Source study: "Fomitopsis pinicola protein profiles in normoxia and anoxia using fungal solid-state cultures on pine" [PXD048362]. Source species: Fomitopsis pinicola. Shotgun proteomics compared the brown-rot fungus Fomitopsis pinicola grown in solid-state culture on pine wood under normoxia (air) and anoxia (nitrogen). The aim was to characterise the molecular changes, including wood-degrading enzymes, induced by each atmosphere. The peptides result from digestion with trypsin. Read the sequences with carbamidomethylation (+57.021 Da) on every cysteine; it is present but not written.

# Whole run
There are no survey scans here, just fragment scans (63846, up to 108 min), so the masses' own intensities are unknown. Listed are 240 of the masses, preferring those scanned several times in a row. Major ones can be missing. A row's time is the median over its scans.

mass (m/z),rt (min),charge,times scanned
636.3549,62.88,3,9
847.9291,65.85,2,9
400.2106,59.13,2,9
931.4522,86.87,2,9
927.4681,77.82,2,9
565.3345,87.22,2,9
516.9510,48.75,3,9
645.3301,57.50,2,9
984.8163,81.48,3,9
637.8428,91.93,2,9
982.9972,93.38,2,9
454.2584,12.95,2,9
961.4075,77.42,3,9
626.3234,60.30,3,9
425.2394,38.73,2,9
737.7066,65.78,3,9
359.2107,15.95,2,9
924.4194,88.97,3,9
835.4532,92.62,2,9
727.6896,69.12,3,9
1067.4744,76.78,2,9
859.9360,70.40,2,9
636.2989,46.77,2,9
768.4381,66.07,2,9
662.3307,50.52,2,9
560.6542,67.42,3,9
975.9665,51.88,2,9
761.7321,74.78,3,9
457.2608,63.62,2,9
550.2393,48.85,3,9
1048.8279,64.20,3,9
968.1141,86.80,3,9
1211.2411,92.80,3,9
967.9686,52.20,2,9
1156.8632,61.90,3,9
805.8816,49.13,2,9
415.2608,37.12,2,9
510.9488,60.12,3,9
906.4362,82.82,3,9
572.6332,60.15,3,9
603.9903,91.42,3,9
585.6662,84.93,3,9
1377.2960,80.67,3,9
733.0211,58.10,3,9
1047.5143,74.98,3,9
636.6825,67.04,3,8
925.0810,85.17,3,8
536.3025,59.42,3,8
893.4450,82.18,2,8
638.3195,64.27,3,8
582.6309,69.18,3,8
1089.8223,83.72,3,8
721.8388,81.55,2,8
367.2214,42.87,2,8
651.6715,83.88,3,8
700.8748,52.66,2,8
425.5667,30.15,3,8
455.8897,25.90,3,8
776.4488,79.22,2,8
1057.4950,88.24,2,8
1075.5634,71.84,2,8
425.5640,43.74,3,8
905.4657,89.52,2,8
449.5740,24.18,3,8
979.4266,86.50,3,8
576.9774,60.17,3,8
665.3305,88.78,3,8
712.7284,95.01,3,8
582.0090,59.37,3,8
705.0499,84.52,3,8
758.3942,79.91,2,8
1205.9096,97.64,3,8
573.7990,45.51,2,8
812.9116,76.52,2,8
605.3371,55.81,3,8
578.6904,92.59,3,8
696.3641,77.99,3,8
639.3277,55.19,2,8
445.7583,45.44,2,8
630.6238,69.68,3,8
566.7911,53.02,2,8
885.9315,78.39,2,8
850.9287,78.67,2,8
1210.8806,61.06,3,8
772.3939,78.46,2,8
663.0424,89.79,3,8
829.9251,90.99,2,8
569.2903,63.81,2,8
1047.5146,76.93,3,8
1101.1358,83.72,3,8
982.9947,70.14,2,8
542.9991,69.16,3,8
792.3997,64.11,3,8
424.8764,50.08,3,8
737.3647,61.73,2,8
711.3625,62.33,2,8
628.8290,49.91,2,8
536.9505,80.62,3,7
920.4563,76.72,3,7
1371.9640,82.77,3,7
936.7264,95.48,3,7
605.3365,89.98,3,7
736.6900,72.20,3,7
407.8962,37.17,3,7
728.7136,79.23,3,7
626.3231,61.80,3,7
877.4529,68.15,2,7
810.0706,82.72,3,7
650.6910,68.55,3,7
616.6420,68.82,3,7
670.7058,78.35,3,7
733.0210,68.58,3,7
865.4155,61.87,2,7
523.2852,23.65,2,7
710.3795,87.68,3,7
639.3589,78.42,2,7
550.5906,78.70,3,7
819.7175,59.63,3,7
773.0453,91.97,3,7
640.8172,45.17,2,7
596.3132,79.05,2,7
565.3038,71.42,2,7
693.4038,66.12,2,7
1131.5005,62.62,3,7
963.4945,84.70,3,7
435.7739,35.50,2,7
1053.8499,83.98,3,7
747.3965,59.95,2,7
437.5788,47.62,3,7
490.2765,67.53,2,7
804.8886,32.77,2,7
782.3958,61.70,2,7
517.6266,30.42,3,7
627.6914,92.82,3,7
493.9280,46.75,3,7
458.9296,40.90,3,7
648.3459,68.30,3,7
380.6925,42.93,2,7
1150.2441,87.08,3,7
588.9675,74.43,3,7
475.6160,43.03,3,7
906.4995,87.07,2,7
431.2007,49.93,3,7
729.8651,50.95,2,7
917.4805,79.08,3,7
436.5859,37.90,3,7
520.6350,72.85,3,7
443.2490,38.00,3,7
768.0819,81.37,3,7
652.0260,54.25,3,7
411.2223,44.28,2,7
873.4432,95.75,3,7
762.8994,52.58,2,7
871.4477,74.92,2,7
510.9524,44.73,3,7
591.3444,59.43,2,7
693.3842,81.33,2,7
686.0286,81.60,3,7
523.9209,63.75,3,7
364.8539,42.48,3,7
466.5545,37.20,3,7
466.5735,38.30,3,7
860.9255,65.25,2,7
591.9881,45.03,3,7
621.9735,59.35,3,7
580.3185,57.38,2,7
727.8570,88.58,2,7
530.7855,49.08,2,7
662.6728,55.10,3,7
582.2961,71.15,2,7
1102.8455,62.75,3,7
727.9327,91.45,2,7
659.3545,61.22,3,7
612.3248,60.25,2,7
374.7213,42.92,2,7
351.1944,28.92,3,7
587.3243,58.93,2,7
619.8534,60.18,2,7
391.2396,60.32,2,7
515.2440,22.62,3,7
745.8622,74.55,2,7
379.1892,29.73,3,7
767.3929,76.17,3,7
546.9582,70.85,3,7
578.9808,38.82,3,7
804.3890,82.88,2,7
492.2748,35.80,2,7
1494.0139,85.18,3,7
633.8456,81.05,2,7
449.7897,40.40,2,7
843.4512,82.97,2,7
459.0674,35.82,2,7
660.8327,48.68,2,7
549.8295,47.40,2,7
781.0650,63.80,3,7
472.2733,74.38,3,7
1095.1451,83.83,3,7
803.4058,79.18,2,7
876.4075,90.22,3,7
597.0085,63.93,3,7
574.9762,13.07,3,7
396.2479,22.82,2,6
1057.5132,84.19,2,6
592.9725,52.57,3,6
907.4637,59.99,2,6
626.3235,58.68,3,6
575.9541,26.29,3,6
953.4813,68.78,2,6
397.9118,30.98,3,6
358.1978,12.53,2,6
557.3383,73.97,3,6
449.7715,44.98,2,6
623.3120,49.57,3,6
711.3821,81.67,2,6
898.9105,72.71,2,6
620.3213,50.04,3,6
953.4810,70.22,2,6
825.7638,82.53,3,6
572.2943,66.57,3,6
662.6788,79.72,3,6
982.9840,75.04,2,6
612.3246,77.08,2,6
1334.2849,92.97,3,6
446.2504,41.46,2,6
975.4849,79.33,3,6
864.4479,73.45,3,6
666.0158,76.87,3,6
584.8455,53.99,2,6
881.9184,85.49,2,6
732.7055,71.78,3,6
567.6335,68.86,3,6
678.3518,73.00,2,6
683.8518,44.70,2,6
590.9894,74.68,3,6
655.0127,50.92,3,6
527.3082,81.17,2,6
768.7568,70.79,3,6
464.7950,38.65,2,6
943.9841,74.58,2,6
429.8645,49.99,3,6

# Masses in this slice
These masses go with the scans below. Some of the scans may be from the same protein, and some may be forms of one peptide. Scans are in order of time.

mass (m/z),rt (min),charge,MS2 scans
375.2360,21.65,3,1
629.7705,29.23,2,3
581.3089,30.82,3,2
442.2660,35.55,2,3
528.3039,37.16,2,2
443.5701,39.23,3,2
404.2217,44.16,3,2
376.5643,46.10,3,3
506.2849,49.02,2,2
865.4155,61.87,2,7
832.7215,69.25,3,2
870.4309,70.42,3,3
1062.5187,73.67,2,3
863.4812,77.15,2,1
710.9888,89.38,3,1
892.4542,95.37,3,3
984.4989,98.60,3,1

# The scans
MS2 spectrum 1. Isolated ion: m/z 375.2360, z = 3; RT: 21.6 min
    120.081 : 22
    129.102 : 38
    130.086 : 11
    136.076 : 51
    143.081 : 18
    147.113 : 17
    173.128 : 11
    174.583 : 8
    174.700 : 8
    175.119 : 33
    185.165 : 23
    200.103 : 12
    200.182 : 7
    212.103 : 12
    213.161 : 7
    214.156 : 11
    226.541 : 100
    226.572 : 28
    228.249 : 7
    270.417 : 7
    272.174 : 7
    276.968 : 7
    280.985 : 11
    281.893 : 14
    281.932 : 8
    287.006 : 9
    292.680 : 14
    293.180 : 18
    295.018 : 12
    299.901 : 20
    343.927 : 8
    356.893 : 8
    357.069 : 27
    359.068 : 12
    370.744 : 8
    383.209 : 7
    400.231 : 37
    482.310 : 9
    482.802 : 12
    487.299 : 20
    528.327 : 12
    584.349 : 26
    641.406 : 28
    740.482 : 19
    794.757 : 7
Fragment matches:
| m/z | ion |
|---|---|
| 175.119 | y1 +R |
| 400.231 | y3 +PQ |
| 528.327 | y4 +K |
| 641.406 | y5 +L |
| 740.482 | y6 +V |
| 370.744 | y6^2+ |
| 143.081 | b2 +AA |
| 383.209 | y3-NH3 |
| 482.802 | y8-NH3^2+ |
Proposed sequence: AAQLVLKPQR
ID confidence: 0.99
From: Glutathione synthetase (FOMPIDRAFT_1062658, S8F109, Fomitopsis schrenkii)

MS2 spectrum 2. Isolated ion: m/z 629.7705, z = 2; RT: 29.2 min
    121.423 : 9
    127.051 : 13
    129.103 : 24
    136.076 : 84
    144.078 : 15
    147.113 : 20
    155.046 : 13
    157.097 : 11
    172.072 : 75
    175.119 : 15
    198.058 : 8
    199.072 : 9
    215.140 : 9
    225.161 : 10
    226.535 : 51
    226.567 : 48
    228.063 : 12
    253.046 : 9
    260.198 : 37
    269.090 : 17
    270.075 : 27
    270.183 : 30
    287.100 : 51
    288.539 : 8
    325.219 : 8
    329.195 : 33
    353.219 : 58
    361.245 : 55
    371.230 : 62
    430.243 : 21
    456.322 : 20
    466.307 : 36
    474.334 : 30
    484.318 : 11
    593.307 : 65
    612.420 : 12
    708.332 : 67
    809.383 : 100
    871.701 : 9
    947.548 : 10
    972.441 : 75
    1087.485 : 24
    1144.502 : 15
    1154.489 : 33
Fragment matches:
| m/z | ion |
|---|---|
| 175.119 | y1 +R |
| 329.195 | y3 +GP |
| 430.243 | y4 +T |
| 593.307 | y5 +Y |
| 708.332 | y6 +D |
| 809.383 | y7 +T |
| 972.441 | y8 +Y |
| 1087.485 | y9 +D |
| 1144.502 | y10 +G |
| 172.072 | b2 +NG |
| 287.100 | b3 +D |
| 155.046 | b2-NH3 |
| 269.090 | b3-H2O |
| 270.075 | b3-NH3 |
| 144.078 | a2 |
| 136.076 | Imm-Y |
Proposed sequence: NGDYTDYTGPR
ID confidence: 0.99
From: protein disulfide-isomerase (FOMPIDRAFT_1022334, S8EKF3, Fomitopsis schrenkii)

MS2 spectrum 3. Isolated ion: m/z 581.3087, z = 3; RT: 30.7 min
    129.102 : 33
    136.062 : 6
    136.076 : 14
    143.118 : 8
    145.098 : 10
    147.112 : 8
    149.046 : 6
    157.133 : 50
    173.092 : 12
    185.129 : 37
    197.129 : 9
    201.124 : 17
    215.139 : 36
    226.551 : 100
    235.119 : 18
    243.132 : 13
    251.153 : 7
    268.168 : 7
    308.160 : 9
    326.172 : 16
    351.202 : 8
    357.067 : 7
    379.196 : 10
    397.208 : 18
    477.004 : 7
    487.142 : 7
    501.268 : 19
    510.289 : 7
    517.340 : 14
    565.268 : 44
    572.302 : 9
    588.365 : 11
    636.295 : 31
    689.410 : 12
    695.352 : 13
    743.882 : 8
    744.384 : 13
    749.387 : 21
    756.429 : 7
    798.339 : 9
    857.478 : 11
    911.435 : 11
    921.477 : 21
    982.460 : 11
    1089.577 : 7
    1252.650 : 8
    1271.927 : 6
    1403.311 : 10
Fragment matches:
| m/z | ion |
|---|---|
| 147.112 | y1 +K |
| 517.340 | y4 +LKE |
| 588.365 | y5 +A |
| 689.410 | y6 +T |
| 1089.577 | y10 |
| 1252.650 | y11 +Y |
| 695.352 | y12^2+ +H |
| 743.882 | y13^2+ +P |
| 185.129 | b2 +AL |
| 911.435 | b8 |
| 982.460 | b9 +A |
| 129.102 | y1-H2O |
| 157.133 | a2 |
| 136.076 | Imm-Y |
| 744.384 | y13^2+ 13C |
Proposed sequence: ALAPHYEEAATALKEK
ID confidence: 0.99
From: protein disulfide-isomerase (FOMPIDRAFT_1022334, S8EKF3, Fomitopsis schrenkii)

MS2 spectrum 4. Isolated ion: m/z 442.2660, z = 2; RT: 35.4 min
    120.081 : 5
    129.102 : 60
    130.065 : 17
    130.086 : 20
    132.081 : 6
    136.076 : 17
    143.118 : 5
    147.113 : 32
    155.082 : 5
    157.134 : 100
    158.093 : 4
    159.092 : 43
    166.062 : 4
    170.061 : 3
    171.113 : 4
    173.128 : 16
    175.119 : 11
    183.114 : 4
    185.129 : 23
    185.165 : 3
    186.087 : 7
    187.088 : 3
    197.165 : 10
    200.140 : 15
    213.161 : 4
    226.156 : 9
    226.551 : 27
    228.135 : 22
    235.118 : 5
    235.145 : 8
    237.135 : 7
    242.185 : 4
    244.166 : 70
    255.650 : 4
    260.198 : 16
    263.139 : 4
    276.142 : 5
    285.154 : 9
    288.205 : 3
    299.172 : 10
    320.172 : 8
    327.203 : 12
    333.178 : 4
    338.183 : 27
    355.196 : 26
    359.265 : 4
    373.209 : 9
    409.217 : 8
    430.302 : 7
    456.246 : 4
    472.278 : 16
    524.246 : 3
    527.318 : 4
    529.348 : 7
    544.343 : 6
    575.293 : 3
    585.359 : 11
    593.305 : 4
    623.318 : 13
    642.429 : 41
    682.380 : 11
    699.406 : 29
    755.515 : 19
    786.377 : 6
Fragment matches:
| m/z | ion |
|---|---|
| 147.113 | y1 +K |
| 244.166 | y2 +P |
| 373.209 | y3 +E |
| 472.278 | y4 +V |
| 585.359 | y5 +L |
| 699.406 | y6 +N |
| 185.129 | b2 +AL |
| 299.172 | b3 +N |
| 129.102 | y1-H2O |
| 130.086 | y1-NH3 |
| 226.156 | y2-H2O |
| 355.196 | y3-H2O |
| 682.380 | y6-NH3 |
| 157.134 | a2 |
| 327.203 | int NLV |
| 456.246 | int NLVE |
Proposed sequence: ALNLVEPK
ID confidence: 0.99
From: protein disulfide-isomerase (FOMPIDRAFT_1022334, S8EKF3, Fomitopsis schrenkii)
Further peaks fit a co-eluting peptide: TVHPGTWNAVIK/3 at m/z 441.58, with y2 260.198, b3 338.183, y3 359.265, y4 430.302, y5 544.343, b6 593.305

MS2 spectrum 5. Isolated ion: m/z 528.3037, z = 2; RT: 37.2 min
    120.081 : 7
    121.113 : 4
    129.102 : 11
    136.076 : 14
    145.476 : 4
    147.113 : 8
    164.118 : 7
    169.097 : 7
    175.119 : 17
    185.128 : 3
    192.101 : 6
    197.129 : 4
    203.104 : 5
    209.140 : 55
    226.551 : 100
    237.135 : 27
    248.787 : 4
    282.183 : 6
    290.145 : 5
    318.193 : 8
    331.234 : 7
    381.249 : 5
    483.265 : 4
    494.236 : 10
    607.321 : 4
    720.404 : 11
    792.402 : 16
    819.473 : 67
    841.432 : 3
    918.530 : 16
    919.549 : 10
Fragment matches:
| m/z | ion |
|---|---|
| 175.119 | y1 +R |
| 720.404 | y6 |
| 819.473 | y7 +V |
| 918.530 | y8 +V |
| 237.135 | b2 +HV |
| 483.265 | b4 +VF |
| 318.193 | b3-H2O |
| 209.140 | a2 |
| 120.081 | Imm-F |
Proposed sequence: HVVFGEVIR
ID confidence: 0.99
From: Peptidyl-prolyl cis-trans isomerase D (FOMPIDRAFT_161848, S8EJ09, Fomitopsis schrenkii)

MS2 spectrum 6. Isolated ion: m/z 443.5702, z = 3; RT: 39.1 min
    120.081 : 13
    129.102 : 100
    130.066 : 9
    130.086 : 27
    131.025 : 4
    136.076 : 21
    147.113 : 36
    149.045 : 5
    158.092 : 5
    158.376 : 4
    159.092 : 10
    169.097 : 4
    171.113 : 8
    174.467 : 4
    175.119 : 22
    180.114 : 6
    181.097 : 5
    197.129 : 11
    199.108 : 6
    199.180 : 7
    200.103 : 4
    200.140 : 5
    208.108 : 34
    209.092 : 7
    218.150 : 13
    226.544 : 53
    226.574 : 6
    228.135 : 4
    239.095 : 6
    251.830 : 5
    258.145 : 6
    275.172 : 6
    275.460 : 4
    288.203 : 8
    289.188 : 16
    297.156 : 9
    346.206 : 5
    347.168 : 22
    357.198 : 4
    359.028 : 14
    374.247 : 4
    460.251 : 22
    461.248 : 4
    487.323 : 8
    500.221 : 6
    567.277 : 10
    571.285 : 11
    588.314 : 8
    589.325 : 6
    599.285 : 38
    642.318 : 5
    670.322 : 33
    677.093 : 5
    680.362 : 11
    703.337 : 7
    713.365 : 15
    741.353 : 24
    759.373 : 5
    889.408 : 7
Fragment matches:
| m/z | ion |
|---|---|
| 175.119 | y1 +R |
| 347.168 | y3 +GD |
| 460.251 | y4 +L |
| 588.314 | y5 +Q |
| 703.337 | y6 +D |
| 889.408 | y7 +W |
| 158.092 | y1-NH3 |
| 571.285 | y5-NH3 |
| 159.092 | Imm-W |
Proposed sequence: LKPTWDQLGDR
ID confidence: 0.90
From: protein disulfide-isomerase (FOMPIDRAFT_1022334, S8EKF3, Fomitopsis schrenkii)

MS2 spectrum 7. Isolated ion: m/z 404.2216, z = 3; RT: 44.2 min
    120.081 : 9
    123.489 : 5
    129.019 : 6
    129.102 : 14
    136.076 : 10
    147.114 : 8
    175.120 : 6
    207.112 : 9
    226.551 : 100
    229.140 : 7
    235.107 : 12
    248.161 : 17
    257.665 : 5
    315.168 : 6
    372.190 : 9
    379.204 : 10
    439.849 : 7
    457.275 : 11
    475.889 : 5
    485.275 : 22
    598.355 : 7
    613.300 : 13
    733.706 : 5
Fragment matches:
| m/z | ion |
|---|---|
| 147.114 | y1 +K |
| 248.161 | y2 +T |
| 379.204 | y3 +M |
| 613.300 | y5 +AY |
| 315.168 | b3 +KAD |
| 372.190 | b4 +G |
| 485.275 | b5 +I |
| 598.355 | b6 +I |
| 129.102 | y1-H2O |
| 136.076 | Imm-Y |
Proposed sequence: KADGIIAYMTK
ID confidence: 0.99
From: protein disulfide-isomerase (FOMPIDRAFT_1022334, S8EKF3, Fomitopsis schrenkii)

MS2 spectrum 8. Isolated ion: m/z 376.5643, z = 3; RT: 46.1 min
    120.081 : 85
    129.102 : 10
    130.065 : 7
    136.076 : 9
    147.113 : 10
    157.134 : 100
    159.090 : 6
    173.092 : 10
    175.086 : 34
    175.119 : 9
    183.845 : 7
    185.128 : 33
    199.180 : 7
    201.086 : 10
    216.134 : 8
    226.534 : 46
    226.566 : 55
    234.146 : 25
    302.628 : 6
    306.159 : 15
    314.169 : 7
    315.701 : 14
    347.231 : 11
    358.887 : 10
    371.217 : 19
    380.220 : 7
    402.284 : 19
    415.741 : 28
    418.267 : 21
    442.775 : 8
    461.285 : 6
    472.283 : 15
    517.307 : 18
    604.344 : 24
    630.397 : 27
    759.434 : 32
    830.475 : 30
Fragment matches:
| m/z | ion |
|---|---|
| 175.119 | y1 +R |
| 402.284 | y3 +KV |
| 517.307 | y4 +D |
| 630.397 | y5 +L |
| 315.701 | y5^2+ |
| 759.434 | y6 +E |
| 380.220 | y6^2+ |
| 830.475 | y7 +A |
| 415.741 | y7^2+ |
| 472.283 | y8^2+ +L |
| 185.128 | b2 +AI |
| 371.217 | y6-H2O^2+ |
| 157.134 | a2 |
| 173.092 | int AE-CO |
| 201.086 | int AE |
| 314.169 | int LAE |
Proposed sequence: AILAELDKVR
ID confidence: 0.99
From: Peptidyl-prolyl cis-trans isomerase D (FOMPIDRAFT_161848, S8EJ09, Fomitopsis schrenkii)

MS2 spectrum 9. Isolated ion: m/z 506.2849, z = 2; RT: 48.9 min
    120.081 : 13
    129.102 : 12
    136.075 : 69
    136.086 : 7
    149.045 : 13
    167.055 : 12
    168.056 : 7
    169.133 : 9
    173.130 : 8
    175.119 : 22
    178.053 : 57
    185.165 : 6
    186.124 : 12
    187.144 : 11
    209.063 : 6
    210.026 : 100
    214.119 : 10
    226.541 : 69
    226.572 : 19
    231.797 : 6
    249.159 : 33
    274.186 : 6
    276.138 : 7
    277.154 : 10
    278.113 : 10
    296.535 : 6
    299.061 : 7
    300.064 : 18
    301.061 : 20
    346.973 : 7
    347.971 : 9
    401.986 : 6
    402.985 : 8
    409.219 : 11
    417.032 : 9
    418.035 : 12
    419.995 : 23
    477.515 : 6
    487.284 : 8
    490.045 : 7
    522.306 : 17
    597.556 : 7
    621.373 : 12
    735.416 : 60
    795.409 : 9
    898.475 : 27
Fragment matches:
| m/z | ion |
|---|---|
| 175.119 | y1 +R |
| 409.219 | y3 +YA |
| 522.306 | y4 +L |
| 621.373 | y5 +V |
| 735.416 | y6 +N |
| 898.475 | y7 +Y |
| 277.154 | b2 +IY |
| 249.159 | a2 |
| 136.075 | Imm-Y |
Proposed sequence: IYNVLYAR
ID confidence: 0.99
From: Glutathione synthetase (FOMPIDRAFT_1062658, S8F109, Fomitopsis schrenkii)

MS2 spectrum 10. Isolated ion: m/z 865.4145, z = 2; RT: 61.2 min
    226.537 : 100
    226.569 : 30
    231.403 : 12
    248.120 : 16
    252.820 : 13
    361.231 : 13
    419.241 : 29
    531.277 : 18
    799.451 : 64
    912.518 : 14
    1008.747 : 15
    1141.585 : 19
Fragment matches:
| m/z | ion |
|---|---|
| 419.241 | y3 +PFR |
| 799.451 | y7 |
| 912.518 | y8 +L |
| 1141.585 | y10 +ND |
Proposed sequence: MEAQENDLPPSVPFR
ID confidence: 0.90
From: protein disulfide-isomerase (FOMPIDRAFT_1022334, S8EKF3, Fomitopsis schrenkii)

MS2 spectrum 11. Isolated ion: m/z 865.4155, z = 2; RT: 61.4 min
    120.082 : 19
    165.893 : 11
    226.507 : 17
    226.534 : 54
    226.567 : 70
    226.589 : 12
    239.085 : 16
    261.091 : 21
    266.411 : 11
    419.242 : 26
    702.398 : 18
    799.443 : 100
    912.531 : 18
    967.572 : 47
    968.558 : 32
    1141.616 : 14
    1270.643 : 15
The same precursor as scan 10 and at about the same time. Shared peaks include that scan's y3, y7 and y8.
Fragment matches:
| m/z | ion |
|---|---|
| 419.242 | y3 +PFR |
| 702.398 | y6 +PSV |
| 799.443 | y7 +P |
| 912.531 | y8 +L |
| 1141.616 | y10 +ND |
| 1270.643 | y11 +E |
| 261.091 | b2 +ME |
| 120.082 | Imm-F |
Proposed sequence: MEAQENDLPPSVPFR
ID confidence: 0.99
From: protein disulfide-isomerase (FOMPIDRAFT_1022334, S8EKF3, Fomitopsis schrenkii)

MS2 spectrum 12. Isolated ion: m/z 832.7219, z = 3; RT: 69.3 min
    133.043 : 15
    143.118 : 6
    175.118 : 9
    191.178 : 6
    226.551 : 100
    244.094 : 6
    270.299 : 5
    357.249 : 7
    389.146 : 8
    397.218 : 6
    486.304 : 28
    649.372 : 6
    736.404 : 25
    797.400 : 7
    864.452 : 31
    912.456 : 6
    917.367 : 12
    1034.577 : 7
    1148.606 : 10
Fragment matches:
| m/z | ion |
|---|---|
| 175.118 | y1 +R |
| 486.304 | y4 +PTL |
| 649.372 | y5 +Y |
| 736.404 | y6 +S |
| 864.452 | y7 +Q |
| 1034.577 | y9 +GI |
| 1148.606 | y10 +N |
| 389.146 | b3 +IDC |
| 917.367 | b8 |
| 244.094 | int DQ |
| 133.043 | Imm-C(cam) |
Proposed sequence: IDCVDQADLCSANGIQSYPTLR
ID confidence: 0.90
From: protein disulfide-isomerase (FOMPIDRAFT_1022334, S8EKF3, Fomitopsis schrenkii)

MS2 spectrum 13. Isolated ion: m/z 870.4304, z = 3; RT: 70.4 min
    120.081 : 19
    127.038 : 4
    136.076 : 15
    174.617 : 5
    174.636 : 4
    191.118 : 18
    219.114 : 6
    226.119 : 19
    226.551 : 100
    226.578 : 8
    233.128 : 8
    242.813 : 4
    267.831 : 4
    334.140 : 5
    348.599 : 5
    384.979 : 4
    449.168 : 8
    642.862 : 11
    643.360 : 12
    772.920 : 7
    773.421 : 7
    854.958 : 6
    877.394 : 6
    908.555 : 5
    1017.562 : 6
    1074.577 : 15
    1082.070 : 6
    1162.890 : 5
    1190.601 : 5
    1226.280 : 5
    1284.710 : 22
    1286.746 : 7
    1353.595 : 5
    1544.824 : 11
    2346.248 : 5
Fragment matches:
| m/z | ion |
|---|---|
| 1017.562 | y9 |
| 1074.577 | y10 +G |
| 1284.710 | y12 +PI |
| 642.862 | y12^2+ |
| 1544.824 | y14 +PY |
| 772.920 | y14^2+ |
| 219.114 | b2 +AF |
| 334.140 | b3 +D |
| 449.168 | b4 +D |
| 191.118 | a2 |
| 120.081 | Imm-F |
| 136.076 | Imm-Y |
| 643.360 | y12^2+ 13C |
| 773.421 | y14^2+ 13C |
Proposed sequence: AFDDPQVEYPYPIGSAQVKDIEK
ID confidence: 0.90
From: protein disulfide-isomerase (FOMPIDRAFT_1022334, S8EKF3, Fomitopsis schrenkii)

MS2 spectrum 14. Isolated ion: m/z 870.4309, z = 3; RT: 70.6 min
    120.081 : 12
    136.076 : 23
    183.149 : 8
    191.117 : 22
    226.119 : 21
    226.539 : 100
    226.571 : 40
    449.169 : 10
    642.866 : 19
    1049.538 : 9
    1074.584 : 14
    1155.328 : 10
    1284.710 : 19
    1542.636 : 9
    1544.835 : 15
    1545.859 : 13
The same precursor as scan 13 and at about the same time. Shared peaks include scan 13's b4, y10, y12, y12^2+ and y14.
Fragment matches:
| m/z | ion |
|---|---|
| 1074.584 | y10 |
| 1284.710 | y12 +PI |
| 642.866 | y12^2+ |
| 1544.835 | y14 +PY |
| 449.169 | b4 |
| 191.117 | a2 |
| 120.081 | Imm-F |
| 136.076 | Imm-Y |
Proposed sequence: AFDDPQVEYPYPIGSAQVKDIEK
ID confidence: 0.60
From: protein disulfide-isomerase (FOMPIDRAFT_1022334, S8EKF3, Fomitopsis schrenkii), if the peptide is right

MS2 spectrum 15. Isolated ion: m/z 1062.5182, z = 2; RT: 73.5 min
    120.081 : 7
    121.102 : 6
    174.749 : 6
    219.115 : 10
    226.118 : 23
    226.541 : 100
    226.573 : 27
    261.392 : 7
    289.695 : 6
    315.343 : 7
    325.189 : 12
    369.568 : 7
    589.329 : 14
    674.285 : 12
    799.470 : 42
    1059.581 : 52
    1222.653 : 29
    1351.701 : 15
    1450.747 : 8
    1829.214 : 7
Against scan 13, the neutral mass is about 485.25 Da lighter. Shared peaks include that scan's b2. Shifted by that mass: scan 13's y10 to 589.329 (y6 here), y12 to 799.470 (y8 here), y14 to 1059.581 (y10 here).
Fragment matches:
| m/z | ion |
|---|---|
| 589.329 | y6 |
| 799.470 | y8 +PI |
| 1059.581 | y10 +PY |
| 1222.653 | y11 +Y |
| 1351.701 | y12 +E |
| 1450.747 | y13 +V |
| 219.115 | b2 +AF |
| 674.285 | b6 |
| 226.118 | int PQ |
| 325.189 | int PQV |
| 120.081 | Imm-F |
Proposed sequence: AFDDPQVEYPYPIGSAQVK
ID confidence: 0.90
From: protein disulfide-isomerase (FOMPIDRAFT_1022334, S8EKF3, Fomitopsis schrenkii)

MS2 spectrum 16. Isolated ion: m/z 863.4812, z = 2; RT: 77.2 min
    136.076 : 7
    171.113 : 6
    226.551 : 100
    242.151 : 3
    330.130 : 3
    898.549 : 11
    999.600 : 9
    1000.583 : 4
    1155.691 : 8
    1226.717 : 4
Fragment matches:
| m/z | ion |
|---|---|
| 898.549 | y8 |
| 999.600 | y9 +T |
| 1155.691 | y11 +GV |
| 1226.717 | y12 +A |
| 171.113 | b2 +AV |
| 242.151 | b3 +A |
| 330.130 | int AEE |
Proposed sequence: AVAEEAGVTPPAIVVFR
ID confidence: 0.90
From: protein disulfide-isomerase (FOMPIDRAFT_1022334, S8EKF3, Fomitopsis schrenkii)

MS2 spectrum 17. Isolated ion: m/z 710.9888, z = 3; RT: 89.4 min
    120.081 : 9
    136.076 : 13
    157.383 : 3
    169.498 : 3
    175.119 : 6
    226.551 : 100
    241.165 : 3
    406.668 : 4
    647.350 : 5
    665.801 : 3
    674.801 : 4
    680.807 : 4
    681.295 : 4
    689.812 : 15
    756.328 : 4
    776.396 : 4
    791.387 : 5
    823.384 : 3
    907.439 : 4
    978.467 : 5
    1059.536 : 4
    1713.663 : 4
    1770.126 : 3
Fragment matches:
| m/z | ion |
|---|---|
| 175.119 | y1 +R |
| 647.350 | y5 |
| 776.396 | y6 +E |
| 907.439 | y7 +M |
| 978.467 | y8 +A |
| 136.076 | Imm-Y |
Proposed sequence: QNLEETGMSYAMEVEMIR
ID confidence: 0.90
From: TIM-barrel domain-containing protein (FOMPIDRAFT_1019943, S8DTQ8, Fomitopsis schrenkii)

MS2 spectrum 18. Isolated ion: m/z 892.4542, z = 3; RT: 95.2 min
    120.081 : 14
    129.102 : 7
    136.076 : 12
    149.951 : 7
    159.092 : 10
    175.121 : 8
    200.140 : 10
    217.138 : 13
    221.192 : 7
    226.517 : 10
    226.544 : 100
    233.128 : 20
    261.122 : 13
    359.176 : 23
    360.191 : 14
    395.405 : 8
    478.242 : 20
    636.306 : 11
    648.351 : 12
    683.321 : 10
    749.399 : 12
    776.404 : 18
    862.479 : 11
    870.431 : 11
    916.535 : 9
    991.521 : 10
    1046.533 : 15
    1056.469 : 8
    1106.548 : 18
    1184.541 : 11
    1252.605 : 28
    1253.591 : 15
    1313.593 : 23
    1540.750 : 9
Fragment matches:
| m/z | ion |
|---|---|
| 175.121 | y1 +R |
| 478.242 | y4 +AMT |
| 648.351 | y6 +AV |
| 776.404 | y7 +Q |
| 1252.605 | y11 |
| 636.306 | b6 |
| 749.399 | b7 +L |
| 862.479 | b8 +L |
| 360.191 | int PYV |
| 120.081 | Imm-F |
| 136.076 | Imm-Y |
Proposed sequence: EAHQLGLLTTPYVFDVDQAVAMTR
ID confidence: 0.90
From: TIM-barrel domain-containing protein (FOMPIDRAFT_1019943, S8DTQ8, Fomitopsis schrenkii)

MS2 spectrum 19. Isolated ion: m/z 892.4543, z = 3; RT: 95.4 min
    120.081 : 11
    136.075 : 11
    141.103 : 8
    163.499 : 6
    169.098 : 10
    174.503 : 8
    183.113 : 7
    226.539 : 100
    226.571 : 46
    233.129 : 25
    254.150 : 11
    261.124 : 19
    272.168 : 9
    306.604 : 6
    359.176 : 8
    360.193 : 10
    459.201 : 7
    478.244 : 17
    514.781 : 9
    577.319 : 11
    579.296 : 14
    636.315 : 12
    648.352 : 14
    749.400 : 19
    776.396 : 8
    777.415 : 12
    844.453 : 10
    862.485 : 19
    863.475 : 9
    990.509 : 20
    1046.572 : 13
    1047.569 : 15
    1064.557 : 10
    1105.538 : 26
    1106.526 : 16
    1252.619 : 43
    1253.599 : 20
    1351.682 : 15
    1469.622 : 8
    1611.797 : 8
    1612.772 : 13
The same precursor as scan 18 and at about the same time. Shared peaks include scan 18's b6, b7, b8, y4, y6 and y11.
Fragment matches:
| m/z | ion |
|---|---|
| 478.244 | y4 |
| 577.319 | y5 +V |
| 648.352 | y6 +A |
| 990.509 | y9 +VDQ |
| 1105.538 | y10 +D |
| 1252.619 | y11 +F |
| 1351.682 | y12 +V |
| 1611.797 | y14 +PY |
| 579.296 | b5 |
| 636.315 | b6 +G |
| 749.400 | b7 +L |
| 862.485 | b8 +L |
| 1046.572 | b10-H2O |
| 1047.569 | b10-NH3 |
| 777.415 | b14-NH3^2+ |
| 233.129 | int PY-CO |
| 261.124 | int PY |
| 360.193 | int PYV |
| 120.081 | Imm-F |
| 136.075 | Imm-Y |
Proposed sequence: EAHQLGLLTTPYVFDVDQAVAMTR
ID confidence: 0.99
From: TIM-barrel domain-containing protein (FOMPIDRAFT_1019943, S8DTQ8, Fomitopsis schrenkii)

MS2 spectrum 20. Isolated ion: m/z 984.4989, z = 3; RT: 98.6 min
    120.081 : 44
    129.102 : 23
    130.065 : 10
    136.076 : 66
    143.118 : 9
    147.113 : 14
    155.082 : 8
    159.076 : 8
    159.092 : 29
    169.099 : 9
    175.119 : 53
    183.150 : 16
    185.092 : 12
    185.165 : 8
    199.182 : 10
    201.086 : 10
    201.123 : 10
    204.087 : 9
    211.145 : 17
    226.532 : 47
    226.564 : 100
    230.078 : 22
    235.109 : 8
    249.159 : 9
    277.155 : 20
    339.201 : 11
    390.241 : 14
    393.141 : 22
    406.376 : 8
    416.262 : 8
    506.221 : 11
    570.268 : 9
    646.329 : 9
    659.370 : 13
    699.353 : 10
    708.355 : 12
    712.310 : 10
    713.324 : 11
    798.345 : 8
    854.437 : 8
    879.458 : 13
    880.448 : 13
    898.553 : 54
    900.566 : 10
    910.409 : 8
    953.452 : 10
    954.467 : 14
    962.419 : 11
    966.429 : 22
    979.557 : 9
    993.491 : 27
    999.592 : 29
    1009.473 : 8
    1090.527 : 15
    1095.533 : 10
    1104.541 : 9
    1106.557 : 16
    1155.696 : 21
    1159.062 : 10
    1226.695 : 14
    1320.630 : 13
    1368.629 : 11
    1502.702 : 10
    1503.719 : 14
Against scan 16, this peptide measures about 1225.53 Da heavier. Shared peaks include that scan's y8, y9 and y11.
Fragment matches:
| m/z | ion |
|---|---|
| 175.119 | y1 +R |
| 898.553 | y8 |
| 999.592 | y9 +T |
| 1155.696 | y11 +GV |
| 230.078 | b2 +DN |
| 393.141 | b3 +Y |
| 506.221 | b4 +L |
| 966.429 | b9-NH3 |
| 120.081 | Imm-F |
| 136.076 | Imm-Y |
Proposed sequence: DNYLFGATTDQAVAEEAGVTPPAIVVFR
ID confidence: 0.90
From: protein disulfide-isomerase (FOMPIDRAFT_1022334, S8EKF3, Fomitopsis schrenkii)

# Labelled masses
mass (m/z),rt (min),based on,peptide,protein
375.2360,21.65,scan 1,AAQLVLKPQR,Glutathione synthetase (S8F109)
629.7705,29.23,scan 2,NGDYTDYTGPR,protein disulfide-isomerase (S8EKF3)
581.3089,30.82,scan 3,ALAPHYEEAATALKEK,protein disulfide-isomerase (S8EKF3)
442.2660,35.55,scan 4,ALNLVEPK,protein disulfide-isomerase (S8EKF3)
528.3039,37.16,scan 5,HVVFGEVIR,Peptidyl-prolyl cis-trans isomerase D (S8EJ09)
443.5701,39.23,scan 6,LKPTWDQLGDR,protein disulfide-isomerase (S8EKF3)
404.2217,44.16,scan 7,KADGIIAYMTK,protein disulfide-isomerase (S8EKF3)
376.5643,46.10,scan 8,AILAELDKVR,Peptidyl-prolyl cis-trans isomerase D (S8EJ09)
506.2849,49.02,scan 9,IYNVLYAR,Glutathione synthetase (S8F109)
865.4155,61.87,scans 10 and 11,MEAQENDLPPSVPFR,protein disulfide-isomerase (S8EKF3)
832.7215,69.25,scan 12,IDCVDQADLCSANGIQSYPTLR,protein disulfide-isomerase (S8EKF3)
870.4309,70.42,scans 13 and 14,AFDDPQVEYPYPIGSAQVKDIEK,protein disulfide-isomerase (S8EKF3)
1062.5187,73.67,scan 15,AFDDPQVEYPYPIGSAQVK,protein disulfide-isomerase (S8EKF3)
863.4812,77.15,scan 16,AVAEEAGVTPPAIVVFR,protein disulfide-isomerase (S8EKF3)
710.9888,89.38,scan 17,QNLEETGMSYAMEVEMIR,TIM-barrel domain-containing protein (S8DTQ8)
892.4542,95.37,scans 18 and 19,EAHQLGLLTTPYVFDVDQAVAMTR,TIM-barrel domain-containing protein (S8DTQ8)
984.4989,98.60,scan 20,DNYLFGATTDQAVAEEAGVTPPAIVVFR,protein disulfide-isomerase (S8EKF3)

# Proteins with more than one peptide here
- Scans 1 and 9: 2 peptides of Glutathione synthetase (FOMPIDRAFT_1062658, S8F109, Fomitopsis schrenkii). These scans cover residues 76-83 and 384-393 of its 506 residues.
- Scans 2, 3, 4, 6, 7, 10, 11, 12, 13, 15, 16 and 20: 11 peptides of protein disulfide-isomerase (FOMPIDRAFT_1022334, S8EKF3, Fomitopsis schrenkii). These scans cover residues 57-72, 79-100, 104-125, 174-224, 298-305, 396-406 and 419-433 of its 500 residues. Scan 14 may belong here too.
- Scans 5 and 8: 2 peptides of Peptidyl-prolyl cis-trans isomerase D (FOMPIDRAFT_161848, S8EJ09, Fomitopsis schrenkii). These scans cover residues 135-143 and 346-355 of its 374 residues.
- Scans 17, 18 and 19: 2 peptides of TIM-barrel domain-containing protein (FOMPIDRAFT_1019943, S8DTQ8, Fomitopsis schrenkii). These scans cover residues 134-175 of its 279 residues.